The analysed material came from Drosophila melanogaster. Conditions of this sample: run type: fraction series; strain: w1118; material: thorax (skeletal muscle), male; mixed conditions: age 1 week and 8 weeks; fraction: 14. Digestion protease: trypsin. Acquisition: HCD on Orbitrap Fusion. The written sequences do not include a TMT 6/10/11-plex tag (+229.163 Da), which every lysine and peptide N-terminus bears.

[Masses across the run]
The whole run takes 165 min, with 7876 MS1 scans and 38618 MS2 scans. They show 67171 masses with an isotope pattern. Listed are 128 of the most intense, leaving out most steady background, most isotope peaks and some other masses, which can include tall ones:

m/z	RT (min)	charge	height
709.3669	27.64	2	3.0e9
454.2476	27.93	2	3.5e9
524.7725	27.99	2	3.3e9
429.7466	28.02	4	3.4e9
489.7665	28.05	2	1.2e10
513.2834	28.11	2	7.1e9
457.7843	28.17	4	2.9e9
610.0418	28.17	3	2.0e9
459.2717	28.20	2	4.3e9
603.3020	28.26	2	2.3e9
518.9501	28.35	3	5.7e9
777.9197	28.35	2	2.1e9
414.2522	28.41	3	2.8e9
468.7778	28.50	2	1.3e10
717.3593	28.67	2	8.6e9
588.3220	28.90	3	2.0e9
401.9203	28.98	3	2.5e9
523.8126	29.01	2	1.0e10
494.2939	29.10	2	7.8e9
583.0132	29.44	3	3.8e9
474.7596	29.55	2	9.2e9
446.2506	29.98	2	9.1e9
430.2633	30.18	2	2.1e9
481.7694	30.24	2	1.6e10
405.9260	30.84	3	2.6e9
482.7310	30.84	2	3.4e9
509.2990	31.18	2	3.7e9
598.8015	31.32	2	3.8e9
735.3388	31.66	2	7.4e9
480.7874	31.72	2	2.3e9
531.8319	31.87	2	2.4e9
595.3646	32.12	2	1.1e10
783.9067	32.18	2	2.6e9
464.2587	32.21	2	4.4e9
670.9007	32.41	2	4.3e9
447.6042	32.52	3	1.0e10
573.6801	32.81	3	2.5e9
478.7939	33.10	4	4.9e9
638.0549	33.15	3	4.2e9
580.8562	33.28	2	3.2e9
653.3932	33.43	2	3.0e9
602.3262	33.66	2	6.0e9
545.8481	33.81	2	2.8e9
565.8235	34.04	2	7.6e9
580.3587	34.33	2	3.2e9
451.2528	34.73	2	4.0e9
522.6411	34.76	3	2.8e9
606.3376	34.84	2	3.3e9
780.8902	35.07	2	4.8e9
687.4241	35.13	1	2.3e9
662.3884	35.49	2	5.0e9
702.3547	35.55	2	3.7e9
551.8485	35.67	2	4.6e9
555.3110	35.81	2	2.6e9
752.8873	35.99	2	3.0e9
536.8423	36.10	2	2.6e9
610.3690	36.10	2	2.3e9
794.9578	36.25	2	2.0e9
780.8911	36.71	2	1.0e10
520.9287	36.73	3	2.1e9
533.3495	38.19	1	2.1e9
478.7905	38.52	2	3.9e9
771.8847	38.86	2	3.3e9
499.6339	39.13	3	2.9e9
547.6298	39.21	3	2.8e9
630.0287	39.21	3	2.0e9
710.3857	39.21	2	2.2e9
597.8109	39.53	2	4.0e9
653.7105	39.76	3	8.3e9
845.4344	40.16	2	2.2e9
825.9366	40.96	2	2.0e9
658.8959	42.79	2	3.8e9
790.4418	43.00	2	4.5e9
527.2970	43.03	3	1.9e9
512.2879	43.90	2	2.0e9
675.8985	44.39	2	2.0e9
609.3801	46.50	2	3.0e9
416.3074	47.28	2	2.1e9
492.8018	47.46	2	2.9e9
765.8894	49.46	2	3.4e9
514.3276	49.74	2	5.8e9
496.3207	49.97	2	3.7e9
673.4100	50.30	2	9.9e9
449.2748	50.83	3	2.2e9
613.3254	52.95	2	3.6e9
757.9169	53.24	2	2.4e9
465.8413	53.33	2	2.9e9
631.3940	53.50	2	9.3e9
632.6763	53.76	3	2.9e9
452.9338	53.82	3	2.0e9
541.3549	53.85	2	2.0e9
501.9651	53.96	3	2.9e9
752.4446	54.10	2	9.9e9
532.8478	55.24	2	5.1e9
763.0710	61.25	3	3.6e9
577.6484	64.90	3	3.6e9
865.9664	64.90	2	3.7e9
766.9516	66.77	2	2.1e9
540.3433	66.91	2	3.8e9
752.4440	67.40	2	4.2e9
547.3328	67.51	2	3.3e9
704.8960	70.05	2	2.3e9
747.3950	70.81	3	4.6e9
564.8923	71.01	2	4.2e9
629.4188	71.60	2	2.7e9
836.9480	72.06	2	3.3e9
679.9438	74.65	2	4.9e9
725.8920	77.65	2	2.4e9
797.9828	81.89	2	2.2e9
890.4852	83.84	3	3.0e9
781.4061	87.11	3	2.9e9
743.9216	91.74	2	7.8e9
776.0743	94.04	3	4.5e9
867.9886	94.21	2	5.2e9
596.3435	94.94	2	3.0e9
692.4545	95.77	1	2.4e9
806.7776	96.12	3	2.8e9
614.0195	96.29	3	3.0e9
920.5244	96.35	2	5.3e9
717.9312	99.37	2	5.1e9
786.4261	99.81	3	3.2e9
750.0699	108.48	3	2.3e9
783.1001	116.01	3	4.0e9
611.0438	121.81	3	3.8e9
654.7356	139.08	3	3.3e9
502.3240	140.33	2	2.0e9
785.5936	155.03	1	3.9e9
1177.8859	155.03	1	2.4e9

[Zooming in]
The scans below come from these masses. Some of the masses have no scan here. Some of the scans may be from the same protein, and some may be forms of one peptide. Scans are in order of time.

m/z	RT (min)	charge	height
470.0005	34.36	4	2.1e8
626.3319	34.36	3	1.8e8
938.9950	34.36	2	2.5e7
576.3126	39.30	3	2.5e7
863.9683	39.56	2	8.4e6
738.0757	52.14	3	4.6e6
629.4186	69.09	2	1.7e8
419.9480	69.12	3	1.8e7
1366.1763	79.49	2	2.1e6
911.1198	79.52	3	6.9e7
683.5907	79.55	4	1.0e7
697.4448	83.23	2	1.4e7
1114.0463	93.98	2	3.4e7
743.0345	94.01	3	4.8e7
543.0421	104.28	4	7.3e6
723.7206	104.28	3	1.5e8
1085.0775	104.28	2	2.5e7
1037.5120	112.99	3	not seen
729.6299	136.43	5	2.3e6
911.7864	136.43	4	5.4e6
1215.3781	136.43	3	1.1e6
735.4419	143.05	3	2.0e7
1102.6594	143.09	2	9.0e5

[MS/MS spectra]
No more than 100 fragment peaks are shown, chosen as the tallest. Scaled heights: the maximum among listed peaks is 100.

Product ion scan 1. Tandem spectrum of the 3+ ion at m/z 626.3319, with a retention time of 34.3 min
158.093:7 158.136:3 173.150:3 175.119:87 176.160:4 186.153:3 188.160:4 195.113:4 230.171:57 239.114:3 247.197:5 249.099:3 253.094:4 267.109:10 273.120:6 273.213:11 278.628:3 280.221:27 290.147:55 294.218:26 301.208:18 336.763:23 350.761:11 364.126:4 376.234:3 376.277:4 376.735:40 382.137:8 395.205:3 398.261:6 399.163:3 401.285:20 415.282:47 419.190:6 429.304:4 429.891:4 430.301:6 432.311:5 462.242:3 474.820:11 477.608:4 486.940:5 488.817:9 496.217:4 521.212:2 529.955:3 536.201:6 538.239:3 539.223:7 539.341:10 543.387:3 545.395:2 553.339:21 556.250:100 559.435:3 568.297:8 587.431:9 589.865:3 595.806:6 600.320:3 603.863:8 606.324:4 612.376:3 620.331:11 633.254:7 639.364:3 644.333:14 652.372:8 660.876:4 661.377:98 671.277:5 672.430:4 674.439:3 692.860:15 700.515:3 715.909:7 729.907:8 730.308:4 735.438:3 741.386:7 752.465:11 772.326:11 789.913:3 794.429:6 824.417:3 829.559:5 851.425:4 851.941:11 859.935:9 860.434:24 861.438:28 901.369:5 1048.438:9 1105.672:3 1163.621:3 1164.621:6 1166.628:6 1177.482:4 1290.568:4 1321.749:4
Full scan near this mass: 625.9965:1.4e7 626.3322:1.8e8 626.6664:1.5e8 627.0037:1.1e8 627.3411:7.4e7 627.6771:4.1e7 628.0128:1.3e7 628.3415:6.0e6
Matched peaks: 158.09: y(1)-NH3, 175.12: y(1), 230.17: cleaved tag, 239.11: internal HE-CO, 249.10: internal HE-H2O, 253.09: internal DH, 267.11: internal HE, 273.12: y(2)-NH3, 278.63: y(4)++, 290.15: y(2), 294.22: b(1)++, 350.76: b(2)++, 364.13: internal DHE-H2O, 382.14: internal DHE, 415.28: b(3)++, 419.19: y(3), 488.82: b(4)++, 538.24: y(4)-H2O, 539.22: y(4)-NH3, 553.34: b(5)++, 556.25: y(4), 559.44: a(1), 587.43: b(1), 603.86: b(6)++, 620.33: precursor-H2O+++, 652.37: b(7)-H2O++, 661.38: b(7)++, 671.28: y(5), 700.52: b(2), 729.91: b(8)++, 772.33: y(6), 794.43: b(9)++, 829.56: b(3), 851.94: b(10)++, 901.37: y(7), 1048.44: y(8), 1105.67: b(5), 1177.48: y(9), 1290.57: y(10), 1321.75: b(7)
Suggested sequence: KIEFETDHEDR
Estimated confidence: 0.99
Protein: Laminin subunit alpha (LanA, Q00174)

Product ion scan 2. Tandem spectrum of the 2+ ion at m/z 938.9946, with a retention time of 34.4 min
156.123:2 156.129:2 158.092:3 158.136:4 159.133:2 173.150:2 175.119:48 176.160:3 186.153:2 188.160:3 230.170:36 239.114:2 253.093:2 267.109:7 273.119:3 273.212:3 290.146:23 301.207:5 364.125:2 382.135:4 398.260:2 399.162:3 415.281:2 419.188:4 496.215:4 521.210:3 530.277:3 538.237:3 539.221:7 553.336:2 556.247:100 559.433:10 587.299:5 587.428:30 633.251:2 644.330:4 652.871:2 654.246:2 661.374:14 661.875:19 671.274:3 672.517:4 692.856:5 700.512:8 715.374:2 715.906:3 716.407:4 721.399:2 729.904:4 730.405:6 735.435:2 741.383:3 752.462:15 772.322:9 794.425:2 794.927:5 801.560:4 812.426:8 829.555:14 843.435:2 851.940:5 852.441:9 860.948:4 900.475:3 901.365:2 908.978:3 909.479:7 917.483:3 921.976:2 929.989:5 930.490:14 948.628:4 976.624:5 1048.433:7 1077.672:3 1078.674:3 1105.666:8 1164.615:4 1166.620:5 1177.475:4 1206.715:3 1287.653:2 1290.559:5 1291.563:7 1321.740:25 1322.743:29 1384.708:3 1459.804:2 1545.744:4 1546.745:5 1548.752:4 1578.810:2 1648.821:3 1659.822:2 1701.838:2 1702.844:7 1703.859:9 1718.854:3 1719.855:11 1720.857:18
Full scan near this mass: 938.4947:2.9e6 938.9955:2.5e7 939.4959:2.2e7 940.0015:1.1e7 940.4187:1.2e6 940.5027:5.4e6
The same neutral mass as scan 1, at another charge and at about the same time. Recurring here: scan 1's y(3), y(4), y(5), y(6), y(7), y(8), y(9) and y(10).
Matched peaks: 158.09: y(1)-NH3, 175.12: y(1), 230.17: cleaved tag, 239.11: internal HE-CO, 253.09: internal DH, 267.11: internal HE, 273.12: y(2)-NH3, 290.15: y(2), 364.13: internal DHE-H2O, 382.14: internal DHE, 419.19: y(3), 538.24: y(4)-H2O, 539.22: y(4)-NH3, 553.34: b(5)++, 556.25: y(4), 559.43: a(1), 587.43: b(1), 654.25: y(5)-NH3, 661.37: b(7)++, 661.88: b(7)++ isotope, 671.27: y(5), 672.52: a(2), 700.51: b(2), 729.90: b(8)++, 730.41: b(8)++ isotope, 772.32: y(6), 794.43: b(9)++, 801.56: a(3), 829.56: b(3), 851.94: b(10)++, 852.44: b(10)++ isotope, 901.37: y(7), 929.99: precursor-H2O++, 930.49: precursor-NH3++, 948.63: a(4), 976.62: b(4), 1048.43: y(8), 1077.67: a(5), 1078.67: a(5) isotope, 1105.67: b(5), 1177.48: y(9), 1206.72: b(6), 1290.56: y(10), 1291.56: y(10) isotope, 1321.74: b(7), 1322.74: b(7) isotope
Suggested sequence: KIEFETDHEDR
Estimated confidence: 0.99
Protein: Laminin subunit alpha (LanA, Q00174)

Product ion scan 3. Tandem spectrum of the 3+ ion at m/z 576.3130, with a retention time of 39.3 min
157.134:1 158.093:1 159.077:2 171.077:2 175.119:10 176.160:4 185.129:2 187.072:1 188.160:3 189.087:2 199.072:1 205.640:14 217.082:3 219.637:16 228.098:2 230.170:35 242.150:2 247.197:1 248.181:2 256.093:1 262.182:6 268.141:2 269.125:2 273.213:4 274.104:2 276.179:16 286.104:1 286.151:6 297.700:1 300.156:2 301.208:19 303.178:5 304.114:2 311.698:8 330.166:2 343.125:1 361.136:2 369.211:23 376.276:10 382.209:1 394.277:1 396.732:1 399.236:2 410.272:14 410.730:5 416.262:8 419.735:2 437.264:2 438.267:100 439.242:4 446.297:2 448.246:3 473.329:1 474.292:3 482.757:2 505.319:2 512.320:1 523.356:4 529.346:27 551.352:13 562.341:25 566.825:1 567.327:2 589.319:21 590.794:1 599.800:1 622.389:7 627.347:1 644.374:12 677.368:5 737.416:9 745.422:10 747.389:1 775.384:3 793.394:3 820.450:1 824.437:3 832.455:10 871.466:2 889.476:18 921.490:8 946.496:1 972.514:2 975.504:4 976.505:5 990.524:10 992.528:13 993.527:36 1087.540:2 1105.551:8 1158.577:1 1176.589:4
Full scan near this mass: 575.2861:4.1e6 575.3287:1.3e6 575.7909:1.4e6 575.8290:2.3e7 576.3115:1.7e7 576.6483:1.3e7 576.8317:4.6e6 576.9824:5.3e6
Matched peaks: 157.13: internal LA-CO, 158.09: y(1)-NH3, 159.08: internal TG, 171.08: internal ST-H2O, 175.12: y(1), 185.13: internal LA, 187.07: internal AD, 189.09: internal ST, 199.07: internal DT-H2O, 217.08: internal DT, 219.64: b(2)++, 230.17: cleaved tag, 242.15: internal LQ, 256.09: internal DTG-H2O, 273.21: a(1), 274.10: internal DTG, 276.18: b(3)++, 286.10: internal STD-H2O, 286.15: y(2)-NH3, 300.16: internal LAD, 301.21: b(1), 303.18: y(2), 304.11: internal STD, 311.70: b(4)++, 330.17: internal TDL, 361.14: internal DTGS, 369.21: b(5)++, 399.24: y(3)-NH3, 410.27: a(2), 410.73: b(6)-H2O++, 416.26: y(3), 419.74: b(6)++, 438.27: b(2), 439.24: b(7)-H2O++, 448.25: b(7)++, 482.76: b(8)-H2O++, 512.32: y(4)-NH3, 523.36: a(3), 529.35: y(4), 551.35: b(3), 590.79: b(10)-H2O++, 599.80: b(10)++, 622.39: b(4), 627.35: y(5)-NH3, 644.37: y(5), 737.42: b(5), 745.42: y(6), 820.45: b(6)-H2O, 832.46: y(7), 871.47: y(8)-H2O, 889.48: y(8), 972.51: y(9)-H2O, 990.52: y(9), 1087.54: y(10)-H2O, 1105.55: y(10), 1158.58: y(11)-H2O, 1176.59: y(11)
Suggested sequence: AHLADTGSTDLLQR
Estimated confidence: 0.99
Protein: Laminin subunit alpha (LanA, Q00174)

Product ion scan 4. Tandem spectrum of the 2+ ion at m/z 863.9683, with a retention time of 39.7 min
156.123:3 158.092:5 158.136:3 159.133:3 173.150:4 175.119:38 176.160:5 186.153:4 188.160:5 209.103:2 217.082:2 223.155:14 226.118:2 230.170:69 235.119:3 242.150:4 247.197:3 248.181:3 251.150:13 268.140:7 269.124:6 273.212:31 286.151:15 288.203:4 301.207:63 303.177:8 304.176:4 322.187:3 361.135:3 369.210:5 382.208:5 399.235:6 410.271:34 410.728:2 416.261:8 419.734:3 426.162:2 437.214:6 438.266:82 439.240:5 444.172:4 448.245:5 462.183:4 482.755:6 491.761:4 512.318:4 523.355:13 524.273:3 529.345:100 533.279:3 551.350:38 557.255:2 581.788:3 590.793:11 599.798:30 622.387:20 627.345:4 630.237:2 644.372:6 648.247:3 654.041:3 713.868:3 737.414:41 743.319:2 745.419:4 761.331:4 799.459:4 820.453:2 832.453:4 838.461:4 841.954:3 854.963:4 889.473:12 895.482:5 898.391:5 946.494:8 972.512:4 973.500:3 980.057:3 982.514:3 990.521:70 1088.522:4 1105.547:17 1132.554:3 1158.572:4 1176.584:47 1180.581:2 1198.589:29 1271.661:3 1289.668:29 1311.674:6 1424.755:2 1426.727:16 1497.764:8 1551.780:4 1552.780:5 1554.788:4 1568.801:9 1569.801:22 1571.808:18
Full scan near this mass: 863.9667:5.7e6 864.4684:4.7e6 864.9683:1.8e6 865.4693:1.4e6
Same neutral mass as scan 3, in a different charge state and at about the same time. Shared peaks include that scan's y(4), y(5), y(6), y(7), y(8), y(9), y(10) and y(11).
Matched peaks: 158.09: y(1)-NH3, 175.12: y(1), 217.08: internal DT, 223.16: internal HL-CO, 230.17: cleaved tag, 242.15: internal LQ, 251.15: internal HL, 273.21: a(1), 286.15: y(2)-NH3, 301.21: b(1), 303.18: y(2), 322.19: internal HLA, 361.14: internal DTGS, 399.24: y(3)-NH3, 410.27: a(2), 416.26: y(3), 437.21: internal HLAD, 438.27: b(2), 439.24: b(7)-H2O++, 448.25: b(7)++, 482.76: b(8)-H2O++, 491.76: b(8)++, 512.32: y(4)-NH3, 523.36: a(3), 529.35: y(4), 533.28: b(9)-H2O++, 551.35: b(3), 590.79: b(10)-H2O++, 599.80: b(10)++, 622.39: b(4), 627.35: y(5)-NH3, 644.37: y(5), 713.87: y(13)++, 737.41: b(5), 745.42: y(6), 820.45: b(6)-H2O, 832.45: y(7), 838.46: b(6), 854.96: precursor-H2O++, 889.47: y(8), 895.48: b(7), 972.51: y(9)-H2O, 973.50: y(9)-NH3, 982.51: b(8), 990.52: y(9), 1088.52: y(10)-NH3, 1105.55: y(10), 1158.57: y(11)-H2O, 1176.58: y(11), 1180.58: b(10)-H2O, 1198.59: b(10), 1271.66: y(12)-H2O, 1289.67: y(12), 1311.67: b(11), 1424.76: b(12), 1426.73: y(13)
Suggested sequence: AHLADTGSTDLLQR
Estimated confidence: 0.99
Protein: Laminin subunit alpha (LanA, Q00174)

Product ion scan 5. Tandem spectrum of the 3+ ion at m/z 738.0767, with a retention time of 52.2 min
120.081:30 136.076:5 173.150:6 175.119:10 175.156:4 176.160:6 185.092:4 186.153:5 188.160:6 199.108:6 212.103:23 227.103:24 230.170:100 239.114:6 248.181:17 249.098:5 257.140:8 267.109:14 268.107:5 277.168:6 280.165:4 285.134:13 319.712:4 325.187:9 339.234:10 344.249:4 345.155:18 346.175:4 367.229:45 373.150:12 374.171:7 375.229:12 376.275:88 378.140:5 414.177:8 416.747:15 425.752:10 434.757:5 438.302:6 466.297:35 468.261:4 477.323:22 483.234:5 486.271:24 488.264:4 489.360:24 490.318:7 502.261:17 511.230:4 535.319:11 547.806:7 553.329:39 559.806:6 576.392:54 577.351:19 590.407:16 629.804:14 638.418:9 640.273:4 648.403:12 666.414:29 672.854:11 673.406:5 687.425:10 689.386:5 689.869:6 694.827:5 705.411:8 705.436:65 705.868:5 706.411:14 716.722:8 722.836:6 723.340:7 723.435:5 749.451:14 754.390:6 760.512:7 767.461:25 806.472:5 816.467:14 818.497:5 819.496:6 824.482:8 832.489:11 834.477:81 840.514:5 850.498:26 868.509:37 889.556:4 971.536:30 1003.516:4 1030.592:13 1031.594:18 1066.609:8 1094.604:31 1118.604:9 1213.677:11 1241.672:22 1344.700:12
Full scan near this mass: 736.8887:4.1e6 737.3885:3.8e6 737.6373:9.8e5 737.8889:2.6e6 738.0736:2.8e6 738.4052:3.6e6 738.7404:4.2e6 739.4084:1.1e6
Matched peaks: 120.08: imm F, 199.11: internal TP, 227.10: internal PE, 230.17: cleaved tag, 239.11: internal HE-CO, 249.10: internal HE-H2O, 257.14: internal FH-CO, 267.11: internal HE, 277.17: b(3)++, 285.13: internal FH, 339.23: a(1), 367.23: b(1), 374.17: internal PEF, 375.23: b(5)-H2O++, 376.28: y(1), 414.18: internal EFH, 425.75: b(6)-H2O++, 434.76: b(6)++, 438.30: a(2), 466.30: b(2), 486.27: y(6)++, 489.36: y(2), 511.23: internal PEFH, 535.32: b(3)-H2O, 547.81: b(8)++, 553.33: b(3), 559.81: y(7)++, 576.39: y(3), 638.42: a(4), 640.27: internal PEFHE, 648.40: b(4)-H2O, 666.41: b(4), 672.85: y(9)++, 687.43: y(4)-H2O, 689.87: b(10)++, 705.44: y(4), 749.45: b(5)-H2O, 754.39: b(11)++, 767.46: b(5), 816.47: y(5)-H2O, 834.48: y(5), 840.51: a(6), 850.50: b(6)-H2O, 868.51: b(6), 971.54: y(6), 1066.61: a(8), 1094.60: b(8), 1118.60: y(7), 1213.68: a(9), 1241.67: b(9), 1344.70: y(9)
Suggested sequence: HVSITTPEFHEESIK
Estimated confidence: 0.90
Protein: Laminin subunit alpha (LanA, Q00174)

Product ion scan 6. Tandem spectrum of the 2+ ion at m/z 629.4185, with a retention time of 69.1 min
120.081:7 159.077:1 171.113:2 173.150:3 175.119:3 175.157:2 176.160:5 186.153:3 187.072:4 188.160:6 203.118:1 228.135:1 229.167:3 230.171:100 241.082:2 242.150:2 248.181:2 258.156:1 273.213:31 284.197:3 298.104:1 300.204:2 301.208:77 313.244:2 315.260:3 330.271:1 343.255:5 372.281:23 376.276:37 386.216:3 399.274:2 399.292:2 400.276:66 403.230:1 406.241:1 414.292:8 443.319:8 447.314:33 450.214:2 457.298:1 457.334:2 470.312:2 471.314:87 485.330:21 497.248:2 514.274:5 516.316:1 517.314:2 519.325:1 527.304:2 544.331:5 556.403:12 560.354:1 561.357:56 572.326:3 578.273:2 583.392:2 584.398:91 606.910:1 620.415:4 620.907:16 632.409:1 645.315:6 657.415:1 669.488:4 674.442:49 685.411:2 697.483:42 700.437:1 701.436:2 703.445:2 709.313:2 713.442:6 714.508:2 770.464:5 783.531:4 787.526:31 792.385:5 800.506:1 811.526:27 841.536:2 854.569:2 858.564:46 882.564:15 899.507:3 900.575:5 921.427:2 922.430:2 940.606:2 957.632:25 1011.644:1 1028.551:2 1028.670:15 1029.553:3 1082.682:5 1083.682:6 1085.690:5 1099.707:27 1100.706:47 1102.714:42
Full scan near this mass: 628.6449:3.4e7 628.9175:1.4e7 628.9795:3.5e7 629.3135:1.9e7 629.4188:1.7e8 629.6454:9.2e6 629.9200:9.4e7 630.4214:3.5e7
Matched peaks: 171.11: internal VA, 228.14: internal LN, 230.17: cleaved tag, 273.21: a(1), 284.20: internal VAL, 301.21: b(1), 372.28: a(2), 376.28: y(1), 400.28: b(2), 443.32: a(3), 447.31: y(2), 471.31: b(3), 544.33: y(3)-NH3, 556.40: a(4), 561.36: y(3), 584.40: b(4), 620.42: precursor-H2O++, 620.91: precursor-NH3++, 657.42: y(4)-NH3, 669.49: a(5), 674.44: y(4), 697.48: b(5), 783.53: a(6), 787.53: y(5), 811.53: b(6), 841.54: y(6)-NH3, 854.57: a(7), 858.56: y(6), 882.56: b(7), 940.61: y(7)-NH3, 957.63: y(7)
Suggested sequence: AVALLNAK
Estimated confidence: 0.99
Protein: IP17216p (RpL23a, A1A6X4)
Another precursor seems to contribute: IAAVEGEEFMQQM[+15.9949]R, 3+, precursor 628.64. Ions: 175.12: y(1), 414.29: b(2), 450.21: y(3), 485.33: b(3), 578.27: y(4), 709.31: y(5), 713.44: b(5), 770.46: b(6), 899.51: b(7), 1028.55: b(8)

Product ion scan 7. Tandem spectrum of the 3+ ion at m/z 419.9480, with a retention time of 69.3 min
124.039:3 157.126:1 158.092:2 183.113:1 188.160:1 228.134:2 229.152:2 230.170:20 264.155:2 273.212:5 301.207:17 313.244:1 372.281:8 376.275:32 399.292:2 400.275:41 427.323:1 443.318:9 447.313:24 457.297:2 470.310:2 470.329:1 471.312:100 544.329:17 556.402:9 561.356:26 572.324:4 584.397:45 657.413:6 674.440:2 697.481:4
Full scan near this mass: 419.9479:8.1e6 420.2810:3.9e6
The same neutral mass as scan 6, in a different charge state and at about the same time. Shared peaks include scan 6's b(2), b(3), b(4), b(5), y(1), y(2), y(3) and y(4).
Matched peaks: 228.13: internal LN, 230.17: cleaved tag, 273.21: a(1), 301.21: b(1), 372.28: a(2), 376.28: y(1), 400.28: b(2), 443.32: a(3), 447.31: y(2), 471.31: b(3), 544.33: y(3)-NH3, 556.40: a(4), 561.36: y(3), 584.40: b(4), 657.41: y(4)-NH3, 674.44: y(4), 697.48: b(5)
Suggested sequence: AVALLNAK
Estimated confidence: 0.99
Protein: IP17216p (RpL23a, A1A6X4)

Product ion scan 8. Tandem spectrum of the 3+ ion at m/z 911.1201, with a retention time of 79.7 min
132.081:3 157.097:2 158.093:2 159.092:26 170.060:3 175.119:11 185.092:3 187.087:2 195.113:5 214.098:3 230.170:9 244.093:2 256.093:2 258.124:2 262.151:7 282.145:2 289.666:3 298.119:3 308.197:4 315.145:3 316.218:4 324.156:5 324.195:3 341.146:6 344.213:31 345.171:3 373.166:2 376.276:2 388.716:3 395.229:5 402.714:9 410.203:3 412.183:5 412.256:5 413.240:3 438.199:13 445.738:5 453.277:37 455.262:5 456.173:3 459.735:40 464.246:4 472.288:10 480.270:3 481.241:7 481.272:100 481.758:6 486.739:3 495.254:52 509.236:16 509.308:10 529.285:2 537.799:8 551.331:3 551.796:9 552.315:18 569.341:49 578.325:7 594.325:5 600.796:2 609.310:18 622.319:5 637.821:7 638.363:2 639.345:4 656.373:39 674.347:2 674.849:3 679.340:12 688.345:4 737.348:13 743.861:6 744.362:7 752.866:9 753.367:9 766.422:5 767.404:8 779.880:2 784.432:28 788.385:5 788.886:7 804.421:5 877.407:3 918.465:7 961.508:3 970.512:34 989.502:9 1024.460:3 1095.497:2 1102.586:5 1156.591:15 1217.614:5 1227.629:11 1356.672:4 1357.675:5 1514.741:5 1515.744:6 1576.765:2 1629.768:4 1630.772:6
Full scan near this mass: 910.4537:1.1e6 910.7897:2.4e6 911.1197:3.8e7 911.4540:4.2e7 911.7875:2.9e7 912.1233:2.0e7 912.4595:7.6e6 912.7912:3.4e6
Matched peaks: 157.10: internal SP-CO, 158.09: y(1)-NH3, 159.09: imm W, 175.12: y(1), 185.09: internal SP, 195.11: internal PP, 230.17: cleaved tag, 244.09: internal EN, 258.12: internal AW, 262.15: y(2), 282.15: internal SPP, 289.67: b(3)++, 308.20: internal PPL, 315.15: internal WQ, 316.22: a(1), 324.16: internal PPE, 341.15: internal PEN, 344.21: b(1), 345.17: internal WW-CO, 373.17: internal WW, 395.23: internal SPPL, 402.71: b(5)++, 410.20: internal QSPP, 412.18: internal PENA, 438.20: internal PPEN, 453.28: a(2), 455.26: y(4)-NH3, 459.74: b(6)++, 464.25: b(2)-NH3, 472.29: y(4), 481.27: b(2), 486.74: b(7)-NH3++, 495.25: b(7)++, 509.24: internal PPENA, 551.33: y(5)-H2O, 551.80: b(8)++, 552.32: y(5)-NH3, 569.34: y(5), 578.33: b(3), 600.80: b(9)-NH3++, 609.31: b(9)++, 622.32: internal PPENAI, 637.82: b(10)++, 638.36: y(6)-H2O, 639.35: y(6)-NH3, 656.37: y(6), 679.34: b(11)-H2O++, 688.35: b(11)++, 743.86: b(12)-H2O++, 744.36: b(12)-H2O++ isotope, 752.87: b(12)++, 753.37: b(12)++ isotope, 766.42: y(7)-H2O, 767.40: y(7)-NH3, 784.43: y(7), 788.39: b(13)++, 788.89: b(13)++ isotope, 804.42: b(5), 918.47: b(6), 961.51: a(7), 970.51: y(8), 989.50: b(7), 1102.59: b(8), 1156.59: y(9), 1217.61: b(9), 1227.63: y(10), 1356.67: y(11), 1357.68: b(11)-H2O, 1514.74: y(13), 1515.74: y(13) isotope, 1629.77: y(14), 1630.77: y(14) isotope
Suggested sequence: NHPPENAIDGTEAWWQSPPLSR
Estimated confidence: 0.99
Protein: Laminin subunit alpha (LanA, Q00174)

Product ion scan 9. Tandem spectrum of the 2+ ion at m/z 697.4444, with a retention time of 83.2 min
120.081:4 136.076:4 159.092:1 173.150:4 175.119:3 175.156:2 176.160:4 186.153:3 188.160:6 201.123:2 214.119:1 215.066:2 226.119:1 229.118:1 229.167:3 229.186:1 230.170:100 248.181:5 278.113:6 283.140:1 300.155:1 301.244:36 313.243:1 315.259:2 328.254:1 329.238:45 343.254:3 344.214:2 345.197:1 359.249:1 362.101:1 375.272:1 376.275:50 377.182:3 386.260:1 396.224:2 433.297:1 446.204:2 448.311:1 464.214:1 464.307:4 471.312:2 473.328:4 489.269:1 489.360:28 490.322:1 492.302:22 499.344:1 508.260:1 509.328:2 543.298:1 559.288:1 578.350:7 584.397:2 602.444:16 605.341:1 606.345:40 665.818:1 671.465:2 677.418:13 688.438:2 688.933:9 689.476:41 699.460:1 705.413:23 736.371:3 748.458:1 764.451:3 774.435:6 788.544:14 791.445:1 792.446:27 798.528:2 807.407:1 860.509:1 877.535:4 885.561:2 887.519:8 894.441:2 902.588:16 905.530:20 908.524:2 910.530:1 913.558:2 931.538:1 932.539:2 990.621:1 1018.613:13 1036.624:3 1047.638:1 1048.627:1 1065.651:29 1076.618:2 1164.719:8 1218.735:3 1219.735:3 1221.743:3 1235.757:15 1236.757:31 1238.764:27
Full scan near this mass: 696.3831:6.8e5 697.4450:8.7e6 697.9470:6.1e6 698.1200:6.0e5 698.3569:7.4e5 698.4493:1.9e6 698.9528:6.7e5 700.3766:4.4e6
Matched peaks: 136.08: imm Y, 201.12: internal SL, 214.12: internal NV, 230.17: cleaved tag, 278.11: internal YN, 301.24: a(1), 329.24: b(1), 359.25: y(1)-NH3, 376.28: y(1), 377.18: internal YNV, 386.26: y(5)-NH3++, 464.21: internal YNVS, 464.31: a(2), 489.36: y(2), 492.30: b(2), 578.35: a(3), 602.44: y(3), 606.35: b(3), 671.47: y(4)-H2O, 677.42: a(4), 688.44: precursor-H2O++, 688.93: precursor-NH3++, 689.48: y(4), 705.41: b(4), 764.45: a(5), 774.44: b(5)-H2O, 788.54: y(5), 792.45: b(5), 877.54: a(6), 885.56: y(6)-NH3, 887.52: b(6)-H2O, 902.59: y(6), 905.53: b(6), 990.62: a(7), 1018.61: b(7), 1047.64: y(7)-H2O, 1048.63: y(7)-NH3, 1065.65: y(7)
Suggested sequence: VYNVSLLK
Estimated confidence: 0.99
Protein: Laminin subunit alpha (LanA, Q00174)

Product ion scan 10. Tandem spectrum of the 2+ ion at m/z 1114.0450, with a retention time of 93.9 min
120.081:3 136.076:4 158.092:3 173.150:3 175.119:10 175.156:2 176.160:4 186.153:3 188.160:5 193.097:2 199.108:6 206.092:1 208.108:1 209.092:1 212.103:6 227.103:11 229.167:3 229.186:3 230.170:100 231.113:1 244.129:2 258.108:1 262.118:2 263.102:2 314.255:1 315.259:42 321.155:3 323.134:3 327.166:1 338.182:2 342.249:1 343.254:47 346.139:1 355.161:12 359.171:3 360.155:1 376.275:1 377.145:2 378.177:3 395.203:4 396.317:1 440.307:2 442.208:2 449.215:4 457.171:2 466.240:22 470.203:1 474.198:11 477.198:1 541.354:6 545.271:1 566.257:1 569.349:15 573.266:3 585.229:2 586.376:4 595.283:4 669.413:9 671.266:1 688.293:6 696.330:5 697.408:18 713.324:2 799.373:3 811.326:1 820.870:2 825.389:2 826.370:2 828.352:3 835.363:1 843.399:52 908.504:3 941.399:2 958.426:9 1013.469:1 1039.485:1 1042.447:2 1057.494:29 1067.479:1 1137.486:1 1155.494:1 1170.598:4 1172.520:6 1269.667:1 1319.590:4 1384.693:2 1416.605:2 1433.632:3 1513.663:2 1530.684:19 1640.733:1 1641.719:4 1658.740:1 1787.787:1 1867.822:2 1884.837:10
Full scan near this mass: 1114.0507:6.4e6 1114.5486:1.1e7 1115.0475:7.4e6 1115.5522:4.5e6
Matched peaks: 120.08: imm F, 136.08: imm Y, 158.09: y(1)-NH3, 175.12: y(1), 199.11: internal PE-CO, 209.09: internal PE-H2O, 212.10: internal PN, 227.10: internal PE, 230.17: cleaved tag, 258.11: internal EQ, 262.12: internal NF, 263.10: internal FD, 315.26: a(1), 321.16: y(2)-NH3, 338.18: y(2), 343.25: b(1), 355.16: internal PEQ, 359.17: internal PNF, 377.15: internal NFD, 378.18: y(3)-NH3, 395.20: y(3), 440.31: b(2), 449.22: y(4)-NH3, 466.24: y(4), 474.20: internal PNFD, 477.20: internal FDVD, 541.35: a(3), 566.26: internal PEQPN, 569.35: b(3), 573.27: internal PNFDV, 595.28: y(5), 669.41: a(4), 688.29: internal PNFDVD, 696.33: y(6), 697.41: b(4), 713.32: internal PEQPNF, 820.87: y(14)-H2O++, 825.39: y(7)-H2O, 826.37: y(7)-NH3, 843.40: y(7), 908.50: b(6), 941.40: y(8)-NH3, 958.43: y(8), 1039.49: y(9)-H2O, 1057.49: y(9), 1155.49: y(10)-NH3, 1170.60: b(8), 1172.52: y(10), 1269.67: b(9), 1319.59: y(11), 1384.69: b(10), 1416.61: y(12)-NH3, 1433.63: y(12), 1513.66: y(13)-NH3, 1530.68: y(13), 1640.73: y(14)-H2O, 1641.72: y(14)-NH3, 1658.74: y(14), 1787.79: y(15), 1867.82: y(16)-NH3, 1884.84: y(16)
Suggested sequence: LPEQPNFDVDFTEAGYR
Estimated confidence: 0.99
Protein: Laminin subunit alpha (LanA, Q00174)

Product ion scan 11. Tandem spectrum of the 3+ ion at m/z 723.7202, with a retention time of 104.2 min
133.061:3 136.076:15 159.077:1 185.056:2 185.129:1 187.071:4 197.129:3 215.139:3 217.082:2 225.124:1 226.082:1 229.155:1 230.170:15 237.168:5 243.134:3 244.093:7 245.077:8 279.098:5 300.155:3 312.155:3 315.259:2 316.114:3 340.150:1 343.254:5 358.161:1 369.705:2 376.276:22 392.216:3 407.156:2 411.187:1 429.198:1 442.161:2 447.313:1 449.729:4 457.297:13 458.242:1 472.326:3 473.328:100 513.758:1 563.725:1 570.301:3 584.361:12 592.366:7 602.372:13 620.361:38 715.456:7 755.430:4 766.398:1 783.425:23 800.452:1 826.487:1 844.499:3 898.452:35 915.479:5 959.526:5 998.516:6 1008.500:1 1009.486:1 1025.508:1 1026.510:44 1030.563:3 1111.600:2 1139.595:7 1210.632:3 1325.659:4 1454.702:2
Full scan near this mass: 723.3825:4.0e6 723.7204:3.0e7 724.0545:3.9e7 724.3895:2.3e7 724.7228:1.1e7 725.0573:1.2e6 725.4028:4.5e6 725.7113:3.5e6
Matched peaks: 136.08: imm Y, 159.08: internal AD-CO, 185.13: internal LA, 187.07: internal AD, 215.14: internal EL-CO, 217.08: internal DE-CO, 225.12: internal EL-H2O, 230.17: cleaved tag, 237.17: y(2)++, 243.13: internal EL, 244.09: internal DQ, 245.08: internal DE, 279.10: internal YD, 300.16: internal LAD, 315.26: a(1), 316.11: internal ADE, 340.15: internal DEL-H2O, 343.25: b(1), 358.16: internal DEL, 376.28: y(1), 407.16: internal YDQ, 429.20: internal LADE, 442.16: internal YYD, 457.30: b(2), 473.33: y(2), 584.36: y(3)-H2O, 592.37: a(3), 602.37: y(3), 620.36: b(3), 715.46: y(4), 755.43: a(4), 766.40: b(4)-NH3, 783.43: b(4), 826.49: y(5)-H2O, 844.50: y(5), 898.45: b(5), 959.53: y(6), 998.52: a(6), 1008.50: b(6)-H2O, 1009.49: b(6)-NH3, 1026.51: b(6), 1030.56: y(7), 1111.60: a(7), 1139.60: b(7), 1210.63: b(8), 1325.66: b(9), 1454.70: b(10)
Suggested sequence: LNYYDQLADELEPK
Estimated confidence: 0.99
Protein: Laminin subunit alpha (LanA, Q00174)

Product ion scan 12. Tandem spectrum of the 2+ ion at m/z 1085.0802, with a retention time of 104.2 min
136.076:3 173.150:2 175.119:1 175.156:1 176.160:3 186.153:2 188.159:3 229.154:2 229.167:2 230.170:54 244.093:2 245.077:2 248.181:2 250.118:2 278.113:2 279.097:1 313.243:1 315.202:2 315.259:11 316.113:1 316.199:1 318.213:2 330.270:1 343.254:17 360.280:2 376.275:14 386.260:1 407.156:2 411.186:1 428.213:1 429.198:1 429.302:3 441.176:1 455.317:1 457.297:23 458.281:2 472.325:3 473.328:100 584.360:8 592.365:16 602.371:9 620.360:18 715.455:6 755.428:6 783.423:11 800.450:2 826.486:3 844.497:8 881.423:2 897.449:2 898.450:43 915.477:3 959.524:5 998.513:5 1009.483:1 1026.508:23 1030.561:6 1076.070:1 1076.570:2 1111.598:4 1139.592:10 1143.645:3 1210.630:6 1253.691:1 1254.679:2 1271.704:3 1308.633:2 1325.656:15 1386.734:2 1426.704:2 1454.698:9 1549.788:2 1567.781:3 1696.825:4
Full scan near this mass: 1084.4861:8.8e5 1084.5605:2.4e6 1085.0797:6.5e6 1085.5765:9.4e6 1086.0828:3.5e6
Same neutral mass as scan 11, in a different charge state and at about the same time. Recurring here: scan 11's b(10), y(1), y(2), y(3), y(4), y(5), y(6) and y(7).
Matched peaks: 136.08: imm Y, 230.17: cleaved tag, 244.09: internal DQ, 245.08: internal DE, 250.12: internal NY-CO, 278.11: internal NY, 279.10: internal YD, 315.26: a(1), 316.11: internal ADE, 343.25: b(1), 376.28: y(1), 407.16: internal YDQ, 428.21: internal DQLA, 429.20: internal LADE, 429.30: a(2), 441.18: internal NYY, 455.32: y(2)-H2O, 457.30: b(2), 473.33: y(2), 584.36: y(3)-H2O, 592.37: a(3), 602.37: y(3), 620.36: b(3), 715.46: y(4), 755.43: a(4), 783.42: b(4), 826.49: y(5)-H2O, 844.50: y(5), 881.42: b(5)-NH3, 898.45: b(5), 959.52: y(6), 998.51: a(6), 1009.48: b(6)-NH3, 1026.51: b(6), 1030.56: y(7), 1076.07: precursor-H2O++, 1076.57: precursor-NH3++, 1111.60: a(7), 1139.59: b(7), 1143.65: y(8), 1210.63: b(8), 1253.69: y(9)-H2O, 1254.68: y(9)-NH3, 1271.70: y(9), 1308.63: b(9)-NH3, 1325.66: b(9), 1386.73: y(10), 1426.70: a(10), 1454.70: b(10), 1549.79: y(11), 1567.78: b(11), 1696.83: b(12)
Suggested sequence: LNYYDQLADELEPK
Estimated confidence: 0.99
Protein: Laminin subunit alpha (LanA, Q00174)

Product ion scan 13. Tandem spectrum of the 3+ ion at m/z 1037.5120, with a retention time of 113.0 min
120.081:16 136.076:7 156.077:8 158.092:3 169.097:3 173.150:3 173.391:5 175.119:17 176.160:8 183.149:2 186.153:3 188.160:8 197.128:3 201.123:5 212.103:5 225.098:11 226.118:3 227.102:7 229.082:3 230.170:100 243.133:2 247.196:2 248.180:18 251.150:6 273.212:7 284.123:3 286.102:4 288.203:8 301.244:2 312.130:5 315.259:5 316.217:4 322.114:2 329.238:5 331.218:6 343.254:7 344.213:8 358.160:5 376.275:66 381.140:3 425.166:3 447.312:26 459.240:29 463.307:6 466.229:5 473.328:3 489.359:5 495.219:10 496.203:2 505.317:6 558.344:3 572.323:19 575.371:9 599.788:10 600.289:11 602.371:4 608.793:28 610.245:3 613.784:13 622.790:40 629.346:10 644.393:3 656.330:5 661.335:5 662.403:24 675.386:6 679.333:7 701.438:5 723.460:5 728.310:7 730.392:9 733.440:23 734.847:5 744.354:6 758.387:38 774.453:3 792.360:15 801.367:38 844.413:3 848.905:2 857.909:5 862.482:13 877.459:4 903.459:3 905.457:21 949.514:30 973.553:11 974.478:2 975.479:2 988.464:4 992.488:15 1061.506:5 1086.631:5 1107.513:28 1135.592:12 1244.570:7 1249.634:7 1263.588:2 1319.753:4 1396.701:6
Matched peaks: 120.08: imm F, 230.17: cleaved tag, 243.13: internal LE, 251.15: internal HL, 316.22: a(1), 344.21: b(1), 358.16: internal LED, 376.28: y(1), 447.31: y(2), 459.24: b(2), 495.22: internal DHLE, 558.34: y(3)-NH3, 572.32: b(3), 575.37: y(3), 613.78: b(9)-H2O++, 622.79: b(9)++, 629.35: b(4), 644.39: y(4)-H2O, 662.40: y(4), 679.33: b(10)++, 730.39: a(5), 733.44: y(5), 734.85: b(11)-H2O++, 758.39: b(5), 792.36: b(12)-H2O++, 801.37: b(12)++, 848.91: b(13)-H2O++, 857.91: b(13)++, 862.48: y(6), 877.46: a(6), 905.46: b(6), 949.51: y(7), 974.48: b(7)-H2O, 975.48: b(7)-H2O isotope, 988.46: b(15)++, 992.49: b(7), 1107.51: b(8), 1135.59: y(8), 1244.57: b(9), 1249.63: y(9), 1396.70: y(10)
Suggested sequence: NDIGEFSDHLEDLFNWSEASQAK
Estimated confidence: 0.99
Protein: Laminin subunit alpha (LanA, Q00174)

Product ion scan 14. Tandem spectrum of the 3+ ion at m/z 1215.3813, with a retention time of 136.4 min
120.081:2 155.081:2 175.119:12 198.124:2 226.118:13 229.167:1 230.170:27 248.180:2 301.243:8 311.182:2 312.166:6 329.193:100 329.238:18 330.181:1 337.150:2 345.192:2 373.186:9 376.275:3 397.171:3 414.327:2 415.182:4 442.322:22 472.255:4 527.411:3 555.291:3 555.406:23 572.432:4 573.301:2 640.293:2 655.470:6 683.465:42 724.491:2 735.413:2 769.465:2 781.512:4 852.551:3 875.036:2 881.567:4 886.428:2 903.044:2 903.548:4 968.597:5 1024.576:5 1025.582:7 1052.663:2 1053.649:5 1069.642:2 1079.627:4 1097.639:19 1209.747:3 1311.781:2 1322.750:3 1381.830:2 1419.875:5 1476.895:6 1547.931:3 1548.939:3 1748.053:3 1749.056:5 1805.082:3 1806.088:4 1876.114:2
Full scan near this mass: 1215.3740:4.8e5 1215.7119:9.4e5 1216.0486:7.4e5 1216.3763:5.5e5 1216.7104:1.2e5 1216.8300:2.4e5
Matched peaks: 120.08: imm F, 155.08: internal GP, 175.12: y(1), 198.12: internal QP-CO, 226.12: internal QP, 230.17: cleaved tag, 301.24: a(1), 311.18: y(3)-H2O, 312.17: y(3)-NH3, 329.19: y(3), 329.24: b(1), 373.19: internal PQF, 414.33: a(2), 415.18: internal PTSE, 442.32: b(2), 472.26: internal PQFV, 527.41: a(3), 555.41: b(3), 573.30: internal PQFVT, 640.29: internal PTSEPQ, 655.47: a(4), 683.47: b(4), 724.49: internal PLGVK, 881.57: b(6), 903.04: y(16)++, 903.55: y(16)++ isotope, 968.60: b(7), 1024.58: y(10), 1025.58: y(10) isotope, 1069.64: a(8), 1079.63: b(8)-H2O, 1097.64: b(8), 1322.75: b(10), 1381.83: y(11), 1748.05: y(15), 1749.06: y(15) isotope, 1805.08: y(16), 1806.09: y(16) isotope, 1876.11: y(17)
Suggested sequence: VLLQPTSEPQFVTVAGPLGVKPSAIVLDPGR
Estimated confidence: 0.99
Protein: Laminin subunit alpha (LanA, Q00174)

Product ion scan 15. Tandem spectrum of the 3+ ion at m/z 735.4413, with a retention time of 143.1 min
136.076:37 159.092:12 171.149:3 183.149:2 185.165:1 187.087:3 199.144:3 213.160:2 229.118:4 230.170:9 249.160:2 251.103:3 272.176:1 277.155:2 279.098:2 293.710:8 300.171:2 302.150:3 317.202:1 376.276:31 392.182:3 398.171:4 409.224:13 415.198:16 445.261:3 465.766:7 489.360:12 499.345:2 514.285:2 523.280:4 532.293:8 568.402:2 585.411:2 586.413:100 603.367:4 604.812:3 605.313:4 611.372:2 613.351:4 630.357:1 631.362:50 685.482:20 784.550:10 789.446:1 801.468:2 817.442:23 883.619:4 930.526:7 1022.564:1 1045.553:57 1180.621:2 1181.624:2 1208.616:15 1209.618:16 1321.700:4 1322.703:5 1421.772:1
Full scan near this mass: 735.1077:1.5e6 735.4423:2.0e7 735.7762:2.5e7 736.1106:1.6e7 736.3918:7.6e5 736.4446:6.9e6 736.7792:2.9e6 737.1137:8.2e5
Matched peaks: 136.08: imm Y, 159.09: imm W, 171.15: internal VV-CO, 185.17: internal LV-CO, 199.14: internal VV, 213.16: internal LV, 229.12: internal LD, 230.17: cleaved tag, 249.16: internal YL-CO, 251.10: internal DY-CO, 272.18: internal WL-CO, 277.16: internal YL, 279.10: internal DY, 293.71: y(3)++, 300.17: internal WL, 317.20: b(1), 376.28: y(1), 392.18: internal LDY, 415.20: internal WLD, 445.26: b(2), 489.36: y(2), 514.29: b(3)-H2O, 532.29: b(3), 568.40: y(3)-H2O, 586.41: y(3), 603.37: a(4), 613.35: b(4)-H2O, 631.36: b(4), 685.48: y(4), 784.55: y(5), 789.45: a(5), 817.44: b(5), 883.62: y(6), 930.53: b(6), 1045.55: b(7), 1180.62: a(8), 1181.62: a(8) isotope, 1208.62: b(8), 1209.62: b(8) isotope, 1321.70: b(9), 1322.70: b(9) isotope
Suggested sequence: SQSVWLDYLVVVPLK
Estimated confidence: 0.99
Protein: Laminin subunit alpha (LanA, Q00174)

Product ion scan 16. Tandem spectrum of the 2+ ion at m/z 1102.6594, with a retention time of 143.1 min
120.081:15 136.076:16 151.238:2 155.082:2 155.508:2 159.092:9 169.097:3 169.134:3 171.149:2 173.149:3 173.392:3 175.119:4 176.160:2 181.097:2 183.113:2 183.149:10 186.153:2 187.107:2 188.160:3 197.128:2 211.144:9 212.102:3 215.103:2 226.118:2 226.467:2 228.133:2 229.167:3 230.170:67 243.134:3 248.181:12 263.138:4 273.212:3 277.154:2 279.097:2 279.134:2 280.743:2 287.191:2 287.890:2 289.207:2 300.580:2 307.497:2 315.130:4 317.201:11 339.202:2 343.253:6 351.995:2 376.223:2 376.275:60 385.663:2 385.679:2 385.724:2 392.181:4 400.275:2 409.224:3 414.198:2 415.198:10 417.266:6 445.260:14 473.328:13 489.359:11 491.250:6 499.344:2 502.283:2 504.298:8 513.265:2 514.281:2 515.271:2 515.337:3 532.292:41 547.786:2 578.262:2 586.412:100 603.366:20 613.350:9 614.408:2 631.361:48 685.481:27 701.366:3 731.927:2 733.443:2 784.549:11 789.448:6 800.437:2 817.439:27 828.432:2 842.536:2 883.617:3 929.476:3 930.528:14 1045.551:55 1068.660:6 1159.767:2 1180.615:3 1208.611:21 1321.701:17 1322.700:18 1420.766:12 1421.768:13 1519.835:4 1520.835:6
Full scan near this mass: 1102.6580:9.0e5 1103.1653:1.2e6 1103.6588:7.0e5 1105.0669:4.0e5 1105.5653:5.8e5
Same neutral mass as scan 15, in a different charge state and at about the same time. Recurring here: scan 15's b(8), b(9), y(1), y(2), y(3), y(4), y(5) and y(6).
Matched peaks: 136.08: imm Y, 159.09: imm W, 169.10: internal SV-H2O, 169.13: internal VP-CO, 183.15: internal PL-CO, 187.11: internal SV, 197.13: internal VP, 211.14: internal PL, 230.17: cleaved tag, 277.15: internal YL, 279.10: internal DY, 289.21: a(1), 317.20: b(1), 376.22: internal YLV, 376.28: y(1), 392.18: internal LDY, 415.20: internal WLD, 417.27: a(2), 445.26: b(2), 489.36: y(2), 491.25: internal DYLV, 504.30: a(3), 514.28: b(3)-H2O, 515.27: b(3)-NH3, 532.29: b(3), 578.26: internal WLDY, 586.41: y(3), 603.37: a(4), 613.35: b(4)-H2O, 631.36: b(4), 685.48: y(4), 784.55: y(5), 789.45: a(5), 817.44: b(5), 883.62: y(6), 930.53: b(6), 1045.55: b(7), 1159.77: y(8), 1180.62: a(8), 1208.61: b(8), 1321.70: b(9), 1322.70: b(9) isotope, 1420.77: b(10), 1421.77: b(10) isotope, 1519.84: b(11), 1520.84: b(11) isotope
Suggested sequence: SQSVWLDYLVVVPLK
Estimated confidence: 0.99
Protein: Laminin subunit alpha (LanA, Q00174)

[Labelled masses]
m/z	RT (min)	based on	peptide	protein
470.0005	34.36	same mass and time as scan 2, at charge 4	KIEFETDHEDR	LanA
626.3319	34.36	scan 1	KIEFETDHEDR	LanA
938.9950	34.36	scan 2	KIEFETDHEDR	LanA
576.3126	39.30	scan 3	AHLADTGSTDLLQR	LanA
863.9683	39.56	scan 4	AHLADTGSTDLLQR	LanA
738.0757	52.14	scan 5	HVSITTPEFHEESIK	LanA
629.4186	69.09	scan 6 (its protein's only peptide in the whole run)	AVALLNAK	RpL23a (rests on one peptide)
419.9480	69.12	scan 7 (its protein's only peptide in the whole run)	AVALLNAK	RpL23a (rests on one peptide)
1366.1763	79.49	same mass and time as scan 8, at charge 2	NHPPENAIDGTEAWWQSPPLSR	LanA
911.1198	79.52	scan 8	NHPPENAIDGTEAWWQSPPLSR	LanA
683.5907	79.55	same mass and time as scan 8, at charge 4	NHPPENAIDGTEAWWQSPPLSR	LanA
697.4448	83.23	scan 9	VYNVSLLK	LanA
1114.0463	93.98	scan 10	LPEQPNFDVDFTEAGYR	LanA
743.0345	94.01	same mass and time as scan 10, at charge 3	LPEQPNFDVDFTEAGYR	LanA
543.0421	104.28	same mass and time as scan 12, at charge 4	LNYYDQLADELEPK	LanA
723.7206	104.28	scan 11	LNYYDQLADELEPK	LanA
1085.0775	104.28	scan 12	LNYYDQLADELEPK	LanA
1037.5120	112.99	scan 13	NDIGEFSDHLEDLFNWSEASQAK	LanA
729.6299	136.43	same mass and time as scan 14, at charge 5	VLLQPTSEPQFVTVAGPLGVKPSAIVLDPGR	LanA
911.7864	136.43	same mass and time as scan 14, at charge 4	VLLQPTSEPQFVTVAGPLGVKPSAIVLDPGR	LanA
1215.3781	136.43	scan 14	VLLQPTSEPQFVTVAGPLGVKPSAIVLDPGR	LanA
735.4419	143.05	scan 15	SQSVWLDYLVVVPLK	LanA
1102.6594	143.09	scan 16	SQSVWLDYLVVVPLK	LanA

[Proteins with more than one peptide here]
- Scans 1, 2, 3, 4, 5, 8, 9, 10, 11, 12, 13, 14, 15 and 16: 10 peptides of Laminin subunit alpha (LanA, Q00174). These scans cover residues 87-108, 918-948, 1185-1195, 1306-1320, 1581-1603, 2150-2163, 2309-2331, 2494-2507 and 3335-3351 of its 3712 residues.